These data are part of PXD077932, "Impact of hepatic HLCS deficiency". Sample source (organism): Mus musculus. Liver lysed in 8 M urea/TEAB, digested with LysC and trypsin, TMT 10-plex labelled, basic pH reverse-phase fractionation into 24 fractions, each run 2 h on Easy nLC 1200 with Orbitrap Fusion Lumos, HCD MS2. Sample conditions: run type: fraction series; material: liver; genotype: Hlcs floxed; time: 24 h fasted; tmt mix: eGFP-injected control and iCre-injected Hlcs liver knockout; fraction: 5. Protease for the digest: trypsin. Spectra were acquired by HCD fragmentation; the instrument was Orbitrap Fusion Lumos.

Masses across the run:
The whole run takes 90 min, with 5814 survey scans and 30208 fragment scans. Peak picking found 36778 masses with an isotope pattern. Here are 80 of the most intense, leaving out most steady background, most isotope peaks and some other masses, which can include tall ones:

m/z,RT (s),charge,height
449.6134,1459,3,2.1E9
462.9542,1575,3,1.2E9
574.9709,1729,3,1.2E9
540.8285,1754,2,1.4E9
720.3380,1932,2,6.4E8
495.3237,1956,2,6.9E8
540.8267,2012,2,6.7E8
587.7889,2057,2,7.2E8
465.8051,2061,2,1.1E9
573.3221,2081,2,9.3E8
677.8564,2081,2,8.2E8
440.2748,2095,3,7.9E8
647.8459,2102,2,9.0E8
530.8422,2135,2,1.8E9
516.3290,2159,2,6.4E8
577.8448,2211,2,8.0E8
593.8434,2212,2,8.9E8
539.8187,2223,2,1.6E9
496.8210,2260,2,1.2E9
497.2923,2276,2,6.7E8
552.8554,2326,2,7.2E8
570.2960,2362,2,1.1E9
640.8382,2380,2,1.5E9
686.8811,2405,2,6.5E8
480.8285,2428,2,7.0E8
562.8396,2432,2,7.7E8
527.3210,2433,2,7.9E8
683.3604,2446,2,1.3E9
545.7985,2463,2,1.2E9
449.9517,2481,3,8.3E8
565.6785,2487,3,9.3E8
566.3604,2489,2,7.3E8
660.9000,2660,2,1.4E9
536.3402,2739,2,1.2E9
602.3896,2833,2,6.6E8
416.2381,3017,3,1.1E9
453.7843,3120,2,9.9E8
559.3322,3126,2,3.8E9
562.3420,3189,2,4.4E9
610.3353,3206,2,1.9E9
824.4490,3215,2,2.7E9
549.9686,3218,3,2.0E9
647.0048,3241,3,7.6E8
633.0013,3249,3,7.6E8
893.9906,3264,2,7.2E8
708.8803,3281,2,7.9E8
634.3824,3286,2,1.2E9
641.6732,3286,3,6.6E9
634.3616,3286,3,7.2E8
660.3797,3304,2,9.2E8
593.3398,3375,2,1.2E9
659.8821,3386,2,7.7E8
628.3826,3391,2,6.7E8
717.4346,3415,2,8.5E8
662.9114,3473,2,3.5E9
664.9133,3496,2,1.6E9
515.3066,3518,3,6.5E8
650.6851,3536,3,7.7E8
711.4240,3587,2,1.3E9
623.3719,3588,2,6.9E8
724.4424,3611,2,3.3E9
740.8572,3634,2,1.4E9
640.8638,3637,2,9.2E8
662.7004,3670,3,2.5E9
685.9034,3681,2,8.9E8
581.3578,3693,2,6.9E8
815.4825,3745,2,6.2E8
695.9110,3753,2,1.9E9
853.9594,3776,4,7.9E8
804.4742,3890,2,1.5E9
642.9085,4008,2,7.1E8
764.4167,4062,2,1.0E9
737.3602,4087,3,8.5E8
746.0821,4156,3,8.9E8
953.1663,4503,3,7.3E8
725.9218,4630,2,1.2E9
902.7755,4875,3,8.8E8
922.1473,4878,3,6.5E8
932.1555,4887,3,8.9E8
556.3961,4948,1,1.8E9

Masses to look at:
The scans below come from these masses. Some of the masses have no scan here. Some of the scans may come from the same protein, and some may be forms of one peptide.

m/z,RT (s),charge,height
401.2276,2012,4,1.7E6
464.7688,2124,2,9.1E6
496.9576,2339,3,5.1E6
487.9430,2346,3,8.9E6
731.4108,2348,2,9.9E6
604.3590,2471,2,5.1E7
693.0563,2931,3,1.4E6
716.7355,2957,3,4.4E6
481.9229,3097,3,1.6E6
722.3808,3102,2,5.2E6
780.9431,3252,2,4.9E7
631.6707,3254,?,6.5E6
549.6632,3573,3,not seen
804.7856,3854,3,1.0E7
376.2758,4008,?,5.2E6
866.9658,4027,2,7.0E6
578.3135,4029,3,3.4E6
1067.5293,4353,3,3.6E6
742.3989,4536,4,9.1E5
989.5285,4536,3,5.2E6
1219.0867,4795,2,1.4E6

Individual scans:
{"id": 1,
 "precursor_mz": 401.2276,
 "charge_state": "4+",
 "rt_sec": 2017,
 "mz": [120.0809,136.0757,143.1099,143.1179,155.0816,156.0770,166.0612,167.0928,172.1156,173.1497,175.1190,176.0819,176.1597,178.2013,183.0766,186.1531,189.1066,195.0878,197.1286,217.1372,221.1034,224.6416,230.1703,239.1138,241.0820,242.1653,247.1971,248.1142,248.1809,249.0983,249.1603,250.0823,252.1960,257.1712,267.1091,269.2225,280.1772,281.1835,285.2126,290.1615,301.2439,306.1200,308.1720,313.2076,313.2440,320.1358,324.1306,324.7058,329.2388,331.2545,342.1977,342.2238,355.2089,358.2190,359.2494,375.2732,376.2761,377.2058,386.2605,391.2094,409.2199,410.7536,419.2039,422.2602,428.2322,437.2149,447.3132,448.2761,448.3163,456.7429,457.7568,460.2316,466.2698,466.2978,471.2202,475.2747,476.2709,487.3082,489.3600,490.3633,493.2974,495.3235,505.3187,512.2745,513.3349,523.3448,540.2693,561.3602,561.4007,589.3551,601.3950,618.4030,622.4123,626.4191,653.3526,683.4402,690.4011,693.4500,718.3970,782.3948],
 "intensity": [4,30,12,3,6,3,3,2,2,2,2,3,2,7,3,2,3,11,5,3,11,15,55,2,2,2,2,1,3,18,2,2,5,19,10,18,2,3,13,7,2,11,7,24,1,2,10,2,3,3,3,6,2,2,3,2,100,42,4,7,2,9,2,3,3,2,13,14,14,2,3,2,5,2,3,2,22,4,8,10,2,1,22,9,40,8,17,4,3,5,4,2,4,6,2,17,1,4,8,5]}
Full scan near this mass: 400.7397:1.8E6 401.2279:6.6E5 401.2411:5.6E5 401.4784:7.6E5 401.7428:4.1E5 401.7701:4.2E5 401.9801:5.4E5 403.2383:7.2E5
Candidate sequences:
  (tmt)-M(ox)YIEHGIHK(tmt) - 99%
Assigned peaks:
m/z 376.2761: y1
m/z 513.3349: y2
m/z 257.1712: y2^2
m/z 626.4191: y3
m/z 683.4402: y4
m/z 342.2238: y4^2
m/z 410.7536: y5^2
m/z 475.2747: y6^2
m/z 377.2058: b1
m/z 540.2693: b2
m/z 653.3526: b3
m/z 782.3948: b4
m/z 460.2316: b5^2
m/z 359.2494: y1-NH3
m/z 495.3235: y2-H2O
m/z 466.2698: y6-H2O^2
m/z 476.2709: b2-CH4SO
m/z 589.3551: b3-CH4SO
m/z 718.3970: b4-CH4SO
m/z 512.2745: a2
m/z 306.1200: internal EHG-H2O
m/z 308.1720: internal HGI
m/z 324.1306: internal EHG
m/z 437.2149: internal IEHG
m/z 136.0757: immonium Y
m/z 230.1703: tag ion

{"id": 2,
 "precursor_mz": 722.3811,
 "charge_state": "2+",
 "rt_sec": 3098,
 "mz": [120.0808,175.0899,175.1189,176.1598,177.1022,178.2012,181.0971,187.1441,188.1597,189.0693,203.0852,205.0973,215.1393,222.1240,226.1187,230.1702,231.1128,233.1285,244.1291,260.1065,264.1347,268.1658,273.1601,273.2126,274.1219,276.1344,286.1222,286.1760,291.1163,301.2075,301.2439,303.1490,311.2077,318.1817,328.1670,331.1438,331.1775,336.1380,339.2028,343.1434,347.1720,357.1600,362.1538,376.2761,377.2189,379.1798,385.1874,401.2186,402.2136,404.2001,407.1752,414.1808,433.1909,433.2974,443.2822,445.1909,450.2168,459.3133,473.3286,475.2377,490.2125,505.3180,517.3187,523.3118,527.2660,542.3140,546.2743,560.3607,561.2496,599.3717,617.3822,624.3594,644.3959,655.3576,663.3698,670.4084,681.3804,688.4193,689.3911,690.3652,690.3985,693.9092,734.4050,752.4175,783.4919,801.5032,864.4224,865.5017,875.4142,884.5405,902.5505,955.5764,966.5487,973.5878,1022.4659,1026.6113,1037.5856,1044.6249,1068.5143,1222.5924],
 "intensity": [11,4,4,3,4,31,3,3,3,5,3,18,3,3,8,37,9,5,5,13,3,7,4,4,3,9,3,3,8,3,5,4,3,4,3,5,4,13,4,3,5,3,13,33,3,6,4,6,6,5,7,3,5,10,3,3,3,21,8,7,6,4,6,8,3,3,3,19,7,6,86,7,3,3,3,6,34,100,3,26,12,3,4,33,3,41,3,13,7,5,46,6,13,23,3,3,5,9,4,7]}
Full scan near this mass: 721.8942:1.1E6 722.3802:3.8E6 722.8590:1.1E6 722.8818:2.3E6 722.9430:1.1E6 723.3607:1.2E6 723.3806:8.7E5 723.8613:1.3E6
Candidate sequences:
  FGMAATLAGTM(ox)K(tmt) - 99%
Assigned peaks:
m/z 376.2761: y1
m/z 523.3118: y2
m/z 624.3594: y3
m/z 681.3804: y4
m/z 752.4175: y5
m/z 865.5017: y6
m/z 966.5487: y7
m/z 1037.5856: y8
m/z 205.0973: b2
m/z 336.1380: b3
m/z 407.1752: b4
m/z 459.3133: y2-CH4SO
m/z 560.3607: y3-CH4SO
m/z 617.3822: y4-CH4SO
m/z 663.3698: y4-H2O
m/z 688.4193: y5-CH4SO
m/z 734.4050: y5-H2O
m/z 801.5032: y6-CH4SO
m/z 902.5505: y7-CH4SO
m/z 973.5878: y8-CH4SO
m/z 1044.6249: y9-CH4SO
m/z 561.2496: b6-H2O
m/z 177.1022: a2
m/z 379.1798: a4
m/z 226.1187: internal AAT-H2O
m/z 244.1291: internal AAT
m/z 260.1065: internal GMA
m/z 268.1658: internal ATL-H2O
m/z 274.1219: internal MAA
m/z 286.1760: internal ATL
m/z 331.1438: internal GMAA
m/z 120.0808: immonium F
m/z 230.1702: tag ion

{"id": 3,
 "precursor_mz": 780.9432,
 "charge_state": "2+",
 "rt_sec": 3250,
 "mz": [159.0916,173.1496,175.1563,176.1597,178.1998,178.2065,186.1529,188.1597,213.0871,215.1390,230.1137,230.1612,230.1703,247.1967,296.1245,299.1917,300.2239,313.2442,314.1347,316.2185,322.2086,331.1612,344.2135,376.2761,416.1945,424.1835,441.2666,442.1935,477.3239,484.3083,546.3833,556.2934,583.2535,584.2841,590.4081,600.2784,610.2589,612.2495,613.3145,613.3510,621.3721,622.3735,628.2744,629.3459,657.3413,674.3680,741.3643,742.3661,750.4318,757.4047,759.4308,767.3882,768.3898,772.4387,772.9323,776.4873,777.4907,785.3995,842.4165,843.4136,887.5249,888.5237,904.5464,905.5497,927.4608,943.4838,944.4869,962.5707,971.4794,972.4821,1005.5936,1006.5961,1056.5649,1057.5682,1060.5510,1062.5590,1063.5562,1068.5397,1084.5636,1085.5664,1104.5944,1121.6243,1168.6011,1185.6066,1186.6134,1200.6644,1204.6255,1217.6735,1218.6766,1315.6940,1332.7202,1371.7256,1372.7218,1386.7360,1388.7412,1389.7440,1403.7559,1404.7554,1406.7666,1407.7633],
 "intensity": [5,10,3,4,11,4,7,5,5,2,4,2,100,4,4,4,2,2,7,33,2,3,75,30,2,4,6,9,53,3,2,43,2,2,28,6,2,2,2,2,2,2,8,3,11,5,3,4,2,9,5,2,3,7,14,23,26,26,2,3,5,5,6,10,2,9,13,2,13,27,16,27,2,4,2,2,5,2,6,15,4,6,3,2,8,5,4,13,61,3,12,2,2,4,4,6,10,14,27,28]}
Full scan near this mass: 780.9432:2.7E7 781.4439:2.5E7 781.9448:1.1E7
Candidate sequences: unidentified

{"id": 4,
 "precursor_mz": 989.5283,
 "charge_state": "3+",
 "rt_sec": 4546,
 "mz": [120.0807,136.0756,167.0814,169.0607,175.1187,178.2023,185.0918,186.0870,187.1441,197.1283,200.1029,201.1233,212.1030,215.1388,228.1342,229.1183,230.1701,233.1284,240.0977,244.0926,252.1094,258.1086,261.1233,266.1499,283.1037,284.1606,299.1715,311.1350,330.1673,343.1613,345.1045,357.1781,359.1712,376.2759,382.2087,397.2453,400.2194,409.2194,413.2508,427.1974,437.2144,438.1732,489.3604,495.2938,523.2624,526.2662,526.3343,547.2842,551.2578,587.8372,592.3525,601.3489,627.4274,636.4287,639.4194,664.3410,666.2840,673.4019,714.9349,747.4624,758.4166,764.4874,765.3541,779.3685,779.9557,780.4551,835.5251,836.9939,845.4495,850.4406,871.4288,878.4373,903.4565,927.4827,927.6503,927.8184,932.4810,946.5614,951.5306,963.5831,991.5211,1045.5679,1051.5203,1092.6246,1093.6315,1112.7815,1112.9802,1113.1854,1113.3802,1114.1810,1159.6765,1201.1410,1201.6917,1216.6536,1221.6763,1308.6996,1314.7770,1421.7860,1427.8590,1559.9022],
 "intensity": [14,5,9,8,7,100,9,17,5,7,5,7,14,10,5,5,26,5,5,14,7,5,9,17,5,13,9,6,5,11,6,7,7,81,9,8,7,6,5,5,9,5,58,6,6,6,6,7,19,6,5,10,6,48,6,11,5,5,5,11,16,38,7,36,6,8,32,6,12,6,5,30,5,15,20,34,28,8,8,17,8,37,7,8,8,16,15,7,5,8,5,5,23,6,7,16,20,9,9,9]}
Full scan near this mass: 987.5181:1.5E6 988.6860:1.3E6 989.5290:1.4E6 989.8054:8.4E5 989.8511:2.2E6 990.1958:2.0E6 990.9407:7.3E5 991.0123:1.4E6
Candidate sequences:
  GQLTIDQVFPYPSVLSEEQAQFLK(tmt) - 98%
Assigned peaks:
m/z 376.2759: y1
m/z 489.3604: y2
m/z 636.4287: y3
m/z 764.4874: y4
m/z 835.5251: y5
m/z 963.5831: y6
m/z 1092.6246: y7
m/z 1221.6763: y8
m/z 1308.6996: y9
m/z 1421.7860: y10
m/z 186.0870: b2
m/z 299.1715: b3
m/z 400.2194: b4
m/z 747.4624: y4-NH3
m/z 946.5614: y6-NH3
m/z 169.0607: b2-NH3
m/z 382.2087: b4-H2O
m/z 495.2938: b5-H2O
m/z 266.1499: internal PSV-H2O
m/z 284.1606: internal PSV
m/z 330.1673: internal TID
m/z 343.1613: internal DQV
m/z 357.1781: internal IDQ
m/z 397.2453: internal PSVL
m/z 120.0807: immonium F
m/z 136.0756: immonium Y
m/z 230.1701: tag ion
m/z 1093.6315: y7 isotope

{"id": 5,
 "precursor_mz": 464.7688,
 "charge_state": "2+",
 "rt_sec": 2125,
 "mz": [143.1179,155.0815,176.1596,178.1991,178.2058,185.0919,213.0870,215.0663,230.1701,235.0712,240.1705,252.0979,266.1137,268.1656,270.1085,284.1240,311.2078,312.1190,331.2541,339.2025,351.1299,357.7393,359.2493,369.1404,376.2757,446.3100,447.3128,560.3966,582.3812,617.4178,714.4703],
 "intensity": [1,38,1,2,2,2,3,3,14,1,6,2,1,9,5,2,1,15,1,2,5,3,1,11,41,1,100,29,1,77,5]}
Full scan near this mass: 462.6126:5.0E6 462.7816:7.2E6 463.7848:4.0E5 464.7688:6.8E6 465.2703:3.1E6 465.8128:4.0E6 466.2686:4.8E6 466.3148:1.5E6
Candidate sequences:
  (ac)-GDPGLAK(tmt) - 99%
Assigned peaks:
m/z 376.2757: y1
m/z 447.3128: y2
m/z 560.3966: y3
m/z 617.4178: y4
m/z 714.4703: y5
m/z 357.7393: y5^2
m/z 215.0663: b2
m/z 312.1190: b3
m/z 369.1404: b4
m/z 359.2493: y1-NH3
m/z 351.1299: b4-H2O
m/z 284.1240: a3
m/z 155.0815: internal PG
m/z 185.0919: internal DP-CO
m/z 213.0870: internal DP
m/z 268.1656: internal PGL
m/z 270.1085: internal DPG
m/z 339.2025: internal PGLA
m/z 230.1701: tag ion

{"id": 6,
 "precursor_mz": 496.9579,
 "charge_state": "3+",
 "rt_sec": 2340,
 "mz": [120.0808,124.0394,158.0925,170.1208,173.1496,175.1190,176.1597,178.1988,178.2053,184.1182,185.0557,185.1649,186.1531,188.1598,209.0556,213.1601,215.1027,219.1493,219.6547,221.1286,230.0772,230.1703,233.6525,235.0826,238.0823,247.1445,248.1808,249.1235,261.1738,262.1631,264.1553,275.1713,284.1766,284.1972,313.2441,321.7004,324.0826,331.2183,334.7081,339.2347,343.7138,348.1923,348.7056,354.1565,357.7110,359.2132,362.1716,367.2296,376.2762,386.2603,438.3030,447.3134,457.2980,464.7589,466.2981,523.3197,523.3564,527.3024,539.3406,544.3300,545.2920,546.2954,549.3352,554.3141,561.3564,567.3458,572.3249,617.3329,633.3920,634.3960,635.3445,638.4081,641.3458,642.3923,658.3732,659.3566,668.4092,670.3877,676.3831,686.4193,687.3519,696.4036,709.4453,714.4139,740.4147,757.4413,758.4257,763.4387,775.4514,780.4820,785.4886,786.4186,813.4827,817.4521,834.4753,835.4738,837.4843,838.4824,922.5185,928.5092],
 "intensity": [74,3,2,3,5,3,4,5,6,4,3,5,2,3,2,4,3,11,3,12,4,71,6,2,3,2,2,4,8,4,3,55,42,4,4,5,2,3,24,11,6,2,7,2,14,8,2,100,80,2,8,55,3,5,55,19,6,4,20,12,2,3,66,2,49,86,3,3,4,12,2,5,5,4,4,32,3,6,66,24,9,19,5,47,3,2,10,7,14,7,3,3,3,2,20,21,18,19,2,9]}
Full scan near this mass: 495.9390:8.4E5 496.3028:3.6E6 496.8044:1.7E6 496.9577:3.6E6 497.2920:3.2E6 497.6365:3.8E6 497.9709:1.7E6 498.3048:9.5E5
Candidate sequences:
  (tmt)-HVTFVDNAK(tmt) - 99%
Assigned peaks:
m/z 376.2762: y1
m/z 447.3134: y2
m/z 561.3564: y3
m/z 676.3831: y4
m/z 775.4514: y5
m/z 922.5185: y6
m/z 367.2296: b1
m/z 184.1182: b1^2
m/z 466.2981: b2
m/z 233.6525: b2^2
m/z 567.3458: b3
m/z 284.1766: b3^2
m/z 714.4139: b4
m/z 357.7110: b4^2
m/z 813.4827: b5
m/z 928.5092: b6
m/z 464.7589: b6^2
m/z 544.3300: y3-NH3
m/z 658.3732: y4-H2O
m/z 659.3566: y4-NH3
m/z 757.4413: y5-H2O
m/z 758.4257: y5-NH3
m/z 549.3352: b3-H2O
m/z 275.1713: b3-H2O^2
m/z 696.4036: b4-H2O
m/z 348.7056: b4-H2O^2
m/z 339.2347: a1
m/z 438.3030: a2
m/z 686.4193: a4
m/z 785.4886: a5
m/z 215.1027: internal VD
m/z 219.1493: internal FV-CO
m/z 221.1286: internal TF-CO
m/z 230.0772: internal DN
m/z 247.1445: internal FV
m/z 249.1235: internal TF
m/z 348.1923: internal VTF
m/z 362.1716: internal FVD
m/z 120.0808: immonium F
m/z 230.1703: tag ion

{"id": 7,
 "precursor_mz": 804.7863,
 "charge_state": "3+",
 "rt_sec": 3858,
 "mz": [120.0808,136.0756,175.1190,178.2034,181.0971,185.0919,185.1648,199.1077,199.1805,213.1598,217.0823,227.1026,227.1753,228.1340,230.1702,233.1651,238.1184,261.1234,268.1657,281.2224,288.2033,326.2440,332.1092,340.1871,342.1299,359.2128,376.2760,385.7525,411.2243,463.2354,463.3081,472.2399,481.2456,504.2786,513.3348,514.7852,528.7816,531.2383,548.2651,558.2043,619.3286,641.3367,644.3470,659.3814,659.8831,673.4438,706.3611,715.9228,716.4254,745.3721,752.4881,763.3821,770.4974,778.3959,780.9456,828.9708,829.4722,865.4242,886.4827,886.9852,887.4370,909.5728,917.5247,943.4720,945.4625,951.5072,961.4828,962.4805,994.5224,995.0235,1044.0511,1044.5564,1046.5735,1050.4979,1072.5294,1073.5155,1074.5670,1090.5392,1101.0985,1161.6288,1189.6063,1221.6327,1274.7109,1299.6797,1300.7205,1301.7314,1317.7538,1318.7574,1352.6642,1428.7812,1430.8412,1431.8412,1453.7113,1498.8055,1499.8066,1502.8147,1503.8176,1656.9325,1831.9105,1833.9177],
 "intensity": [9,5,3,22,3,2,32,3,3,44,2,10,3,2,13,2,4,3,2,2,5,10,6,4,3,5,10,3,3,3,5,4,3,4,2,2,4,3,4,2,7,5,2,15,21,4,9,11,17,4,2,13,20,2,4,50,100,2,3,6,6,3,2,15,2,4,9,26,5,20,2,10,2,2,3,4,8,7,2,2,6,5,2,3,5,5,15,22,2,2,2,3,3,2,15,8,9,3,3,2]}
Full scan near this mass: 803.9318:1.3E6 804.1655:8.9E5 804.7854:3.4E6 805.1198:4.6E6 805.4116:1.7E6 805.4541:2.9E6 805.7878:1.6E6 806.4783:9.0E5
Candidate sequences:
  VLIVSEDPELPYMRPPLSK(tmt) - 99%
Assigned peaks:
m/z 376.2760: y1
m/z 463.3081: y2
m/z 673.4438: y4
m/z 770.4974: y5
m/z 385.7525: y5^2
m/z 1317.7538: y9
m/z 659.3814: y9^2
m/z 1430.8412: y10
m/z 715.9228: y10^2
m/z 1656.9325: y12
m/z 828.9708: y12^2
m/z 886.4827: y13^2
m/z 994.5224: y15^2
m/z 1044.0511: y16^2
m/z 213.1598: b2
m/z 326.2440: b3
m/z 752.4881: y5-H2O
m/z 909.5728: y6-NH3
m/z 1300.7205: y9-NH3
m/z 185.1648: a2
m/z 332.1092: internal SED
m/z 340.1871: internal PEL
m/z 342.1299: internal EDP
m/z 548.2651: internal PYMR
m/z 136.0756: immonium Y
m/z 230.1702: tag ion
m/z 659.8831: y9^2 isotope
m/z 716.4254: y10^2 isotope
m/z 886.9852: y13^2 isotope
m/z 1301.7314: y9-NH3 isotope
m/z 1318.7574: y9 isotope
m/z 1431.8412: y10 isotope

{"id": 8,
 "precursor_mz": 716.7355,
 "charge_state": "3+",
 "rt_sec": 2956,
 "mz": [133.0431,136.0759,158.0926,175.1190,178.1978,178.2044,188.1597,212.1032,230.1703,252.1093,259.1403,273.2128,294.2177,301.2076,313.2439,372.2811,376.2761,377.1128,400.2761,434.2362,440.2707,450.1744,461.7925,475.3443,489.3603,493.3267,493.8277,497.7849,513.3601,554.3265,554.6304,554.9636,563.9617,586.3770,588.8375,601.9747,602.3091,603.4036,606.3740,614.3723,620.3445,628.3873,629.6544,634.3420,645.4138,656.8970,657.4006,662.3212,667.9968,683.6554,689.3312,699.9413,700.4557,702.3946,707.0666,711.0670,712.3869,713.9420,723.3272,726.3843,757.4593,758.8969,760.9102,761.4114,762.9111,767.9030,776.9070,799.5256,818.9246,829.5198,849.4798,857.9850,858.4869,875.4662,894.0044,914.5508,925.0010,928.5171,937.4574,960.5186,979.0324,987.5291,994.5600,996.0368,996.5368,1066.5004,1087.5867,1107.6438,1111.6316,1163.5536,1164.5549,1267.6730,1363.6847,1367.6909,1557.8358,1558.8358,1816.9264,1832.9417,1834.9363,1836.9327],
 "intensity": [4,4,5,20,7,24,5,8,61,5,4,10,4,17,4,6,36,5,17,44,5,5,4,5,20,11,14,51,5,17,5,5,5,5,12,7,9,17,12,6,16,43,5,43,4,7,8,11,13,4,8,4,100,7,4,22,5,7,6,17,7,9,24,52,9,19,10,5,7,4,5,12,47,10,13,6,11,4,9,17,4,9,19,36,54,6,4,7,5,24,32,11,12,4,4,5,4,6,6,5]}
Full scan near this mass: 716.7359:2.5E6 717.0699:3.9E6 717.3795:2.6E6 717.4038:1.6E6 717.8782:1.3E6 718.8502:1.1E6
Candidate sequences:
  (tmt)-AVLDK(tmt)PETLSSDASTR - 99%
Assigned peaks:
m/z 175.1190: y1
m/z 434.2362: y4
m/z 723.3272: y7
m/z 937.4574: y9
m/z 1066.5004: y10
m/z 1163.5536: y11
m/z 760.9102: y12^2
m/z 301.2076: b1
m/z 400.2761: b2
m/z 513.3601: b3
m/z 628.3873: b4
m/z 493.3267: b5^2
m/z 606.3740: b7^2
m/z 656.8970: b8^2
m/z 857.9850: b12^2
m/z 158.0926: y1-NH3
m/z 259.1403: y2-NH3
m/z 849.4798: b12-NH3^2
m/z 979.0324: b15-NH3^2
m/z 273.2128: a1
m/z 372.2811: a2
m/z 711.0670: prec-NH3^3
m/z 586.3770: internal LDK(tmt)
m/z 230.1703: tag ion
m/z 657.4006: b8^2 isotope
m/z 1164.5549: y11 isotope

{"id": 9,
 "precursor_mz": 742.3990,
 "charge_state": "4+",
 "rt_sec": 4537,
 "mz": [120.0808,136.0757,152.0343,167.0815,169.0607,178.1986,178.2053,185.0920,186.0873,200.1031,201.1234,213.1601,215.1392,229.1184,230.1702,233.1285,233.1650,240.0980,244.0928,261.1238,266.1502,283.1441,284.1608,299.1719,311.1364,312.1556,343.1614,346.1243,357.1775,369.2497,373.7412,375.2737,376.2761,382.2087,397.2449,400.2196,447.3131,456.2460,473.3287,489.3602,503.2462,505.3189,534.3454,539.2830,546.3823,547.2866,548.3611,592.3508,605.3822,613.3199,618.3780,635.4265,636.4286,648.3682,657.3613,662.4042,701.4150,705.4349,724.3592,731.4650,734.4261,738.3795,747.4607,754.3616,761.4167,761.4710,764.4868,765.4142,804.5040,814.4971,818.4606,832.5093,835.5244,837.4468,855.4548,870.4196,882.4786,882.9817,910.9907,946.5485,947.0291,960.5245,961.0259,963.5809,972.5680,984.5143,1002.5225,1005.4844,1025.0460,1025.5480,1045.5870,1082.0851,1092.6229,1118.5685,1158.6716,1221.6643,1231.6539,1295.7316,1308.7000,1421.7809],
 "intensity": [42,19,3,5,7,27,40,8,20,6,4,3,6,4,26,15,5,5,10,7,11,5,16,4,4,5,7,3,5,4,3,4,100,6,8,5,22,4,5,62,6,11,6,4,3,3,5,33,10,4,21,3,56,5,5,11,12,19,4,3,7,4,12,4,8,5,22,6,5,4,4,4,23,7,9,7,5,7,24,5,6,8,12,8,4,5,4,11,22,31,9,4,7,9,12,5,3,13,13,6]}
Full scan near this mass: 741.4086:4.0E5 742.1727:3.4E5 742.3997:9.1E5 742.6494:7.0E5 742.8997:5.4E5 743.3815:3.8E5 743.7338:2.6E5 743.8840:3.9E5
The same neutral mass as scan 4, at another charge and at about the same time. Shared peaks include scan 4's y3, y4, y5, y6, y7, y8, y9 and y10.
Candidate sequences:
  GQLTIDQVFPYPSVLSEEQAQFLK(tmt) - 99%
Assigned peaks:
m/z 376.2761: y1
m/z 489.3602: y2
m/z 636.4286: y3
m/z 764.4868: y4
m/z 835.5244: y5
m/z 963.5809: y6
m/z 1092.6229: y7
m/z 1221.6643: y8
m/z 1308.7000: y9
m/z 1421.7809: y10
m/z 186.0873: b2
m/z 299.1719: b3
m/z 400.2196: b4
m/z 855.4548: b8
m/z 1002.5225: b9
m/z 747.4607: y4-NH3
m/z 946.5485: y6-NH3
m/z 169.0607: b2-NH3
m/z 382.2087: b4-H2O
m/z 738.3795: b7-H2O
m/z 837.4468: b8-H2O
m/z 984.5143: b9-H2O
m/z 266.1502: internal PSV-H2O
m/z 284.1608: internal PSV
m/z 343.1614: internal DQV
m/z 346.1243: internal SEE
m/z 357.1775: internal IDQ
m/z 397.2449: internal PSVL
m/z 456.2460: internal IDQV
m/z 613.3199: internal PSVLSE
m/z 657.3613: internal PYPSVL
m/z 120.0808: immonium F
m/z 136.0757: immonium Y
m/z 230.1702: tag ion

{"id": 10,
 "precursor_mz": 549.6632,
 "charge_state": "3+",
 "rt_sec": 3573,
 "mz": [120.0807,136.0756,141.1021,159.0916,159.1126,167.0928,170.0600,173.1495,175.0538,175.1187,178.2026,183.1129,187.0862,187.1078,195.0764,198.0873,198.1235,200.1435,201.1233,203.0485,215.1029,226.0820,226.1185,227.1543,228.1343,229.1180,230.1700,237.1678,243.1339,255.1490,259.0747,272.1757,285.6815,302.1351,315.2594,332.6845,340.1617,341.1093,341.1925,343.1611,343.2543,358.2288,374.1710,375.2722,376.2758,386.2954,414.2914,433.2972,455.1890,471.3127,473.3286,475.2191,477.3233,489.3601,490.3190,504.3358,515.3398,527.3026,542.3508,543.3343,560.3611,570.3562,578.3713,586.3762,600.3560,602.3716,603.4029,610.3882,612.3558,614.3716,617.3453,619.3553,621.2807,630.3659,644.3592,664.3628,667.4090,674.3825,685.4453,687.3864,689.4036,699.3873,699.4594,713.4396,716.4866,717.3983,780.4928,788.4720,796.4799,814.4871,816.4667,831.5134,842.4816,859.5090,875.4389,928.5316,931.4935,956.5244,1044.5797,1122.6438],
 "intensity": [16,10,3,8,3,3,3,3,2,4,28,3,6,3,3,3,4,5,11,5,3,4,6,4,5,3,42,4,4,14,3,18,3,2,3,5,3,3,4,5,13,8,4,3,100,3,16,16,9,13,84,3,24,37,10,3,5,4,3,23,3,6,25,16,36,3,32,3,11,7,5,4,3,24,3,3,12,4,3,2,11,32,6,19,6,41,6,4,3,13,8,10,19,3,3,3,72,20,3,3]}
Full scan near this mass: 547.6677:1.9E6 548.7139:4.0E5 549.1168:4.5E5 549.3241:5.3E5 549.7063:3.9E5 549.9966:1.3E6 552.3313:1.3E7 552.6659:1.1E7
Candidate sequences:
  (tmt)-LAESSVDLNLK(tmt) - 99%
Assigned peaks:
m/z 376.2758: y1
m/z 489.3601: y2
m/z 603.4029: y3
m/z 716.4866: y4
m/z 831.5134: y5
m/z 617.3453: y9^2
m/z 343.2543: b1
m/z 414.2914: b2
m/z 543.3343: b3
m/z 630.3659: b4
m/z 717.3983: b5
m/z 816.4667: b6
m/z 931.4935: b7
m/z 1044.5797: b8
m/z 586.3762: y3-NH3
m/z 699.4594: y4-NH3
m/z 814.4871: y5-NH3
m/z 644.3592: y10-NH3^2
m/z 612.3558: b4-H2O
m/z 699.3873: b5-H2O
m/z 315.2594: a1
m/z 386.2954: a2
m/z 515.3398: a3
m/z 602.3716: a4
m/z 689.4036: a5
m/z 788.4720: a6
m/z 159.1126: internal SV-CO
m/z 187.1078: internal SV
m/z 201.1233: internal DL-CO
m/z 215.1029: internal VD
m/z 228.1343: internal LN
m/z 229.1180: internal DL
m/z 302.1351: internal SVD
m/z 343.1611: internal DLN
m/z 230.1700: tag ion

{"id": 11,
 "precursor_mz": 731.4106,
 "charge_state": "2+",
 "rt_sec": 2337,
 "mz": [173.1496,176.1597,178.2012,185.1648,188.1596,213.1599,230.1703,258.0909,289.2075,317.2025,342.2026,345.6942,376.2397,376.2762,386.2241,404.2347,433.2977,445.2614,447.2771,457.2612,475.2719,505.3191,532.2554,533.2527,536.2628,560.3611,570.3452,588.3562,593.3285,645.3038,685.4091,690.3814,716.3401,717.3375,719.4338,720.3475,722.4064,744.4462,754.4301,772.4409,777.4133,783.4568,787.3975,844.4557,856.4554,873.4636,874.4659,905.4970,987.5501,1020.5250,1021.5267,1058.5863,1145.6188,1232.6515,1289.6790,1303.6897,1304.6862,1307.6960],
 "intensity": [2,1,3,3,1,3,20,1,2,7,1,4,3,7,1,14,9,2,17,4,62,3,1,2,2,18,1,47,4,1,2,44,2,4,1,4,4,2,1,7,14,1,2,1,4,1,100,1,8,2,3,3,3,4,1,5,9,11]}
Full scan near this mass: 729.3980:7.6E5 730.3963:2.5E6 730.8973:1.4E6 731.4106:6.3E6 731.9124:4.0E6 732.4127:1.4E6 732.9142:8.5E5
Candidate sequences:
  (tmt)-SSAIPSPC(cam)GK(tmt) - 99%
Assigned peaks:
m/z 376.2762: y1
m/z 433.2977: y2
m/z 593.3285: y3
m/z 690.3814: y4
m/z 777.4133: y5
m/z 874.4659: y6
m/z 987.5501: y7
m/z 1058.5863: y8
m/z 1145.6188: y9
m/z 317.2025: b1
m/z 404.2347: b2
m/z 475.2719: b3
m/z 588.3562: b4
m/z 685.4091: b5
m/z 772.4409: b6
m/z 856.4554: y6-H2O
m/z 386.2241: b2-H2O
m/z 457.2612: b3-H2O
m/z 570.3452: b4-H2O
m/z 754.4301: b6-H2O
m/z 289.2075: a1
m/z 376.2397: a2
m/z 447.2771: a3
m/z 560.3611: a4
m/z 744.4462: a6
m/z 722.4064: prec-H2O^2
m/z 258.0909: internal PC(cam)
m/z 230.1703: tag ion

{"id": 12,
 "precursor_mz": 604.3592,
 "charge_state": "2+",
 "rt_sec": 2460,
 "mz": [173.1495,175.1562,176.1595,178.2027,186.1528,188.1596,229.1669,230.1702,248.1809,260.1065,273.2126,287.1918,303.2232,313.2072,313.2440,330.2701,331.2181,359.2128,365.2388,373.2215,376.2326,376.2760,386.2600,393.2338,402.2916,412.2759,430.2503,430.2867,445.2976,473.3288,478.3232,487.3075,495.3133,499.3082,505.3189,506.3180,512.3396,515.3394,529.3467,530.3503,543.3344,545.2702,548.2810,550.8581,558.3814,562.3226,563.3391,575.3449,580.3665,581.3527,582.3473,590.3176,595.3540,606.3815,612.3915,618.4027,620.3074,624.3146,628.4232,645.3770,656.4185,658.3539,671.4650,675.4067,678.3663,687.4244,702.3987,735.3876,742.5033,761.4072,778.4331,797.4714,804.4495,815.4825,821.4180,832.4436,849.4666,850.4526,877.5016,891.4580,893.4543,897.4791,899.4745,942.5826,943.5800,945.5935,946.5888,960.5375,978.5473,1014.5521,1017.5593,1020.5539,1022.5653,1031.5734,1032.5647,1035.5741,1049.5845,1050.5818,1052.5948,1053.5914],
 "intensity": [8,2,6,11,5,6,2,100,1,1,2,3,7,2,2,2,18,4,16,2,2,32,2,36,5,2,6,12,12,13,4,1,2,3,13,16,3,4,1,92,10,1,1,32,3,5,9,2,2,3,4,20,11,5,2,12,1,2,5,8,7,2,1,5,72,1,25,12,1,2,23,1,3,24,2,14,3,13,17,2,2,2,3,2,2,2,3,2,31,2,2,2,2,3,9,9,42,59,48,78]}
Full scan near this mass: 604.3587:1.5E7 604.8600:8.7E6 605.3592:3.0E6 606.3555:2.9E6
Candidate sequences:
  (tmt)-YLGDGPK(tmt) - 99%
Assigned peaks:
m/z 376.2760: y1
m/z 473.3288: y2
m/z 530.3503: y3
m/z 645.3770: y4
m/z 702.3987: y5
m/z 815.4825: y6
m/z 393.2338: b1
m/z 506.3180: b2
m/z 563.3391: b3
m/z 678.3663: b4
m/z 735.3876: b5
m/z 832.4436: b6
m/z 512.3396: y3-H2O
m/z 797.4714: y6-H2O
m/z 365.2388: a1
m/z 478.3232: a2
m/z 804.4495: a6
m/z 595.3540: prec-H2O^2
m/z 230.1702: tag ion

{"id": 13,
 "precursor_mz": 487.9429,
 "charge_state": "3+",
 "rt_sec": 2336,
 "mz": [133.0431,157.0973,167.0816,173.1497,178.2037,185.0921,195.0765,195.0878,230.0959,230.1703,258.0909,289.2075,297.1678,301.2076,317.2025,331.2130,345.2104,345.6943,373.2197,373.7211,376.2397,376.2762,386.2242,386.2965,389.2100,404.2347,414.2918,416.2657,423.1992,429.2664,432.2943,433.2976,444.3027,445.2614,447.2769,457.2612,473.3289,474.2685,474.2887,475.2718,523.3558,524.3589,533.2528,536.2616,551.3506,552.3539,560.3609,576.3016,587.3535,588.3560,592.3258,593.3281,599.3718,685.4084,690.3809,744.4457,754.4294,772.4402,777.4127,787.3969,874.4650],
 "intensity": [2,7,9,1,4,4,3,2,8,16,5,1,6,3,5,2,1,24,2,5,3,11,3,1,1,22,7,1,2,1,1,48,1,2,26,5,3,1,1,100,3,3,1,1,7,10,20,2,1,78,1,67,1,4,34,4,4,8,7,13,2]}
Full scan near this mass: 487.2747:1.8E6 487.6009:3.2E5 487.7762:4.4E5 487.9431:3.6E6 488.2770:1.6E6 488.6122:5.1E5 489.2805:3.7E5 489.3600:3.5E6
Same neutral mass as scan 11, at another charge and at about the same time. Recurring here: that scan's b5, b6, y1, y2, y3, y4, y5 and y6.
Candidate sequences:
  (tmt)-SSAIPSPC(cam)GK(tmt) - 99%
Assigned peaks:
m/z 376.2762: y1
m/z 433.2976: y2
m/z 593.3281: y3
m/z 297.1678: y3^2
m/z 690.3809: y4
m/z 345.6943: y4^2
m/z 777.4127: y5
m/z 389.2100: y5^2
m/z 874.4650: y6
m/z 317.2025: b1
m/z 404.2347: b2
m/z 475.2718: b3
m/z 588.3560: b4
m/z 685.4084: b5
m/z 772.4402: b6
m/z 576.3016: y3-NH3
m/z 386.2242: b2-H2O
m/z 457.2612: b3-H2O
m/z 754.4294: b6-H2O
m/z 289.2075: a1
m/z 376.2397: a2
m/z 447.2769: a3
m/z 560.3609: a4
m/z 744.4457: a6
m/z 157.0973: internal PS-CO
m/z 167.0816: internal PS-H2O
m/z 185.0921: internal PS
m/z 230.0959: internal PC(cam)-CO
m/z 258.0909: internal PC(cam)
m/z 133.0431: immonium C(cam)
m/z 230.1703: tag ion

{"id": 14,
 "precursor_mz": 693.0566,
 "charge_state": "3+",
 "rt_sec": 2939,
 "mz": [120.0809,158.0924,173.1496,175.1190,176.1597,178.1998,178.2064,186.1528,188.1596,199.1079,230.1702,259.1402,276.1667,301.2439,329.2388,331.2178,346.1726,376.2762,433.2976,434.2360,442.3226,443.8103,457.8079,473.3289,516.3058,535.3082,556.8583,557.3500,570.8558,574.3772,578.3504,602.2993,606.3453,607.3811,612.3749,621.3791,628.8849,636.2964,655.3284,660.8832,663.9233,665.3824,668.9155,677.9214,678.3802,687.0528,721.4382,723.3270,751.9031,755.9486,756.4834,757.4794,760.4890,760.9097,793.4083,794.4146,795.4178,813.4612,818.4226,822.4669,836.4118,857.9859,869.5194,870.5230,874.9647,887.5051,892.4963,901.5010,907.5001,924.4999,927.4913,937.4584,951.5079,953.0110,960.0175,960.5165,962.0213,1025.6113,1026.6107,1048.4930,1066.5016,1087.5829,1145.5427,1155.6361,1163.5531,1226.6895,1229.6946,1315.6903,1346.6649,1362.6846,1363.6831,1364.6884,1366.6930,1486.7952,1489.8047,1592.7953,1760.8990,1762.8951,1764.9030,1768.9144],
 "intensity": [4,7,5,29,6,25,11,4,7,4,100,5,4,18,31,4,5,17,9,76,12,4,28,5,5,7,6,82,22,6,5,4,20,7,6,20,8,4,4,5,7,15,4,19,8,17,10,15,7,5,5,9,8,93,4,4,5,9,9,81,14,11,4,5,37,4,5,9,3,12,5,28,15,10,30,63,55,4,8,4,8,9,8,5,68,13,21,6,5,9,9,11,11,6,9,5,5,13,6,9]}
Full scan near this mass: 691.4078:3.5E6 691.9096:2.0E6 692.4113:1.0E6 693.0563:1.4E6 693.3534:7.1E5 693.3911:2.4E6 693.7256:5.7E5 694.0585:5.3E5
Against scan 8, the neutral mass is about 71.04 Da lighter. Shared peaks include that scan's y1, y4, y7, y9, y10, y11 and y12^2. Moved by the same mass, divided by the ion's charge: that scan's b2 to 329.2388 (b1 here), b3 to 442.3226 (b2 here), b4 to 557.3500 (b3 here), b5^2 to 457.8079 (b4^2 here), b7^2 to 570.8558 (b6^2 here).
Candidate sequences:
  (tmt)-VLDK(tmt)PETLSSDASTR - 99%
Assigned peaks:
m/z 175.1190: y1
m/z 276.1667: y2
m/z 434.2360: y4
m/z 636.2964: y6
m/z 723.3270: y7
m/z 836.4118: y8
m/z 937.4584: y9
m/z 1066.5016: y10
m/z 1163.5531: y11
m/z 760.9097: y12^2
m/z 818.4226: y13^2
m/z 874.9647: y14^2
m/z 329.2388: b1
m/z 442.3226: b2
m/z 557.3500: b3
m/z 457.8079: b4^2
m/z 570.8558: b6^2
m/z 621.3791: b7^2
m/z 677.9214: b8^2
m/z 721.4382: b9^2
m/z 822.4669: b11^2
m/z 857.9859: b12^2
m/z 901.5010: b13^2
m/z 158.0924: y1-NH3
m/z 259.1402: y2-NH3
m/z 346.1726: y3-NH3
m/z 1048.4930: y10-H2O
m/z 1145.5427: y11-H2O
m/z 751.9031: y12-H2O^2
m/z 612.3749: b7-H2O^2
m/z 668.9155: b8-H2O^2
m/z 755.9486: b10-H2O^2
m/z 813.4612: b11-H2O^2
m/z 892.4963: b13-H2O^2
m/z 301.2439: a1
m/z 687.0528: prec-H2O^3
m/z 230.1702: tag ion

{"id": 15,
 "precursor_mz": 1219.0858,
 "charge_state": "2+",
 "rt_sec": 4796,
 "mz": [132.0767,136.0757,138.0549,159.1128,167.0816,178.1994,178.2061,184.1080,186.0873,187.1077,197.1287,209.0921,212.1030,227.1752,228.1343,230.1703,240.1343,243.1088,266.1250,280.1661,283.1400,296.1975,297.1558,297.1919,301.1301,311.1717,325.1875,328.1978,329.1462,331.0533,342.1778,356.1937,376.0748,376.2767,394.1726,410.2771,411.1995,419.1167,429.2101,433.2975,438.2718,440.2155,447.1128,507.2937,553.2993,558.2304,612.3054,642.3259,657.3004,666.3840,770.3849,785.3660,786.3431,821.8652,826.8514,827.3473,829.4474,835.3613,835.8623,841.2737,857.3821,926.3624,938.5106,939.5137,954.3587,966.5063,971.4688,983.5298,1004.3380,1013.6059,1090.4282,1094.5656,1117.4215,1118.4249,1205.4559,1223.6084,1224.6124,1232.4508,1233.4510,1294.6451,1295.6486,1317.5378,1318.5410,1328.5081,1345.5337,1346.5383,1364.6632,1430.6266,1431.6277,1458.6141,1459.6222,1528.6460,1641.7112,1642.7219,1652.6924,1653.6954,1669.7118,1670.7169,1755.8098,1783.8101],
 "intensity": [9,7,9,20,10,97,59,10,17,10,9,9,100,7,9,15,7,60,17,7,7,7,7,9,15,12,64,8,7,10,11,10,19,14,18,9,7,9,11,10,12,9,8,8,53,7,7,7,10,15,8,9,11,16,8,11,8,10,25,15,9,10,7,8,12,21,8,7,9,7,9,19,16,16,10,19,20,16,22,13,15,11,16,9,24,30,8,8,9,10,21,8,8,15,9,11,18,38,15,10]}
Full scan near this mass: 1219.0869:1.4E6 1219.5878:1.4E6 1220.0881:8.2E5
Candidate sequences: no reliable match

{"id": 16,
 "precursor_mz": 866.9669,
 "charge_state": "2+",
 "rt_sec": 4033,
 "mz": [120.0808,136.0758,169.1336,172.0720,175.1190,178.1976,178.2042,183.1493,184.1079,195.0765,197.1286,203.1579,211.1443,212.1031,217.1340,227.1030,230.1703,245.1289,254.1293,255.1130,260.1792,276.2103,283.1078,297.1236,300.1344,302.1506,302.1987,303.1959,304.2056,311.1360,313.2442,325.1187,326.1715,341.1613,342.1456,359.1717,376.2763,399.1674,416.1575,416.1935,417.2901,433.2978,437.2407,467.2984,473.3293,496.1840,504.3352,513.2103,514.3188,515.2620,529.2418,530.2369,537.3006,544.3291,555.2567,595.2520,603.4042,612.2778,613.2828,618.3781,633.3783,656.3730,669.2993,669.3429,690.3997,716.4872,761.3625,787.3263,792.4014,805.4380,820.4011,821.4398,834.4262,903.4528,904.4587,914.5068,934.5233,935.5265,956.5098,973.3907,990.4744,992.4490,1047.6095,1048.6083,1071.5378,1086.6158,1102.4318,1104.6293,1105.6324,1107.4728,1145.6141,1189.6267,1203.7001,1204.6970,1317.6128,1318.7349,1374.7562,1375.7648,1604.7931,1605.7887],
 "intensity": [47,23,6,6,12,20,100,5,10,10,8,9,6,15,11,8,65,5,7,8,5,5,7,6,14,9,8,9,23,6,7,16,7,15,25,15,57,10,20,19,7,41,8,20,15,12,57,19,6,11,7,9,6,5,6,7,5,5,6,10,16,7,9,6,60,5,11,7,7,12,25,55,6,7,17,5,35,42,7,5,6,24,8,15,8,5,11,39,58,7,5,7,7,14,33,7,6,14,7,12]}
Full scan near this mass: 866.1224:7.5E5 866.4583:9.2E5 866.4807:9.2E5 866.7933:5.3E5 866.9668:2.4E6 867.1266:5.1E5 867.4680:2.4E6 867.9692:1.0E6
Candidate sequences:
  NPFGNVGLLMGEAGK(tmt) - 99%
Assigned peaks:
m/z 376.2763: y1
m/z 433.2978: y2
m/z 504.3352: y3
m/z 633.3783: y4
m/z 690.3997: y5
m/z 821.4398: y6
m/z 934.5233: y7
m/z 1047.6095: y8
m/z 1104.6293: y9
m/z 1203.7001: y10
m/z 1374.7562: y12
m/z 212.1031: b2
m/z 359.1717: b3
m/z 416.1935: b4
m/z 530.2369: b5
m/z 1086.6158: y9-H2O
m/z 195.0765: b2-NH3
m/z 341.1613: b3-H2O
m/z 342.1456: b3-NH3
m/z 399.1674: b4-NH3
m/z 513.2103: b5-NH3
m/z 612.2778: b6-NH3
m/z 669.2993: b7-NH3
m/z 184.1079: a2
m/z 302.1506: internal PFG
m/z 515.2620: internal PFGNV
m/z 120.0808: immonium F
m/z 230.1703: tag ion
m/z 935.5265: y7 isotope

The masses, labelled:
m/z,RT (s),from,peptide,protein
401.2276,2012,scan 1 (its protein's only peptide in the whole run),(tmt)-M(ox)YIEHGIHK(tmt),Il1rap (rests on one peptide)
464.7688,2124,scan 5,(ac)-GDPGLAK(tmt),Atg7
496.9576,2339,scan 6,(tmt)-HVTFVDNAK(tmt),Atg7
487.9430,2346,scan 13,(tmt)-SSAIPSPC(cam)GK(tmt),Acadvl
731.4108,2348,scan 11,(tmt)-SSAIPSPC(cam)GK(tmt),Acadvl
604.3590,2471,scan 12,(tmt)-YLGDGPK(tmt),Psmc1
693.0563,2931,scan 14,(tmt)-VLDK(tmt)PETLSSDASTR,Acadvl
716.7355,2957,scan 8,(tmt)-AVLDK(tmt)PETLSSDASTR,Acadvl
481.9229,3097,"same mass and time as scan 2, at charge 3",FGMAATLAGTM(ox)K(tmt),Acadvl
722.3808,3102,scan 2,FGMAATLAGTM(ox)K(tmt),Acadvl
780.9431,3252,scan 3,unknown,-
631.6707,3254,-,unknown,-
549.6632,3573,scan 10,(tmt)-LAESSVDLNLK(tmt),Atg7
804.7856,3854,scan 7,VLIVSEDPELPYMRPPLSK(tmt),Aifm1
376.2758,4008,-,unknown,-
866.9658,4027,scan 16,NPFGNVGLLMGEAGK(tmt),Acadvl
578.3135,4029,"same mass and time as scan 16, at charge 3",NPFGNVGLLMGEAGK(tmt),Acadvl
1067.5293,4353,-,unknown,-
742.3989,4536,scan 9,GQLTIDQVFPYPSVLSEEQAQFLK(tmt),Acadvl
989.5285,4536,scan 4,GQLTIDQVFPYPSVLSEEQAQFLK(tmt),Acadvl
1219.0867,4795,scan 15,unknown,-

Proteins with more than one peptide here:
- Scans 2, 4, 8, 9, 11, 13, 14 and 16: 6 peptides of Very long-chain specific acyl-CoA dehydrogenase, mitochondrial (Acadvl, P50544). These scans cover residues 48-63, 81-104, 231-240, 343-354 and 494-508 of its 656 residues.
- Scans 5, 6 and 10: 3 peptides of Ubiquitin-like modifier-activating enzyme ATG7 (Atg7, Q9D906). These scans cover residues 2-8, 324-334 and 377-385 of its 698 residues.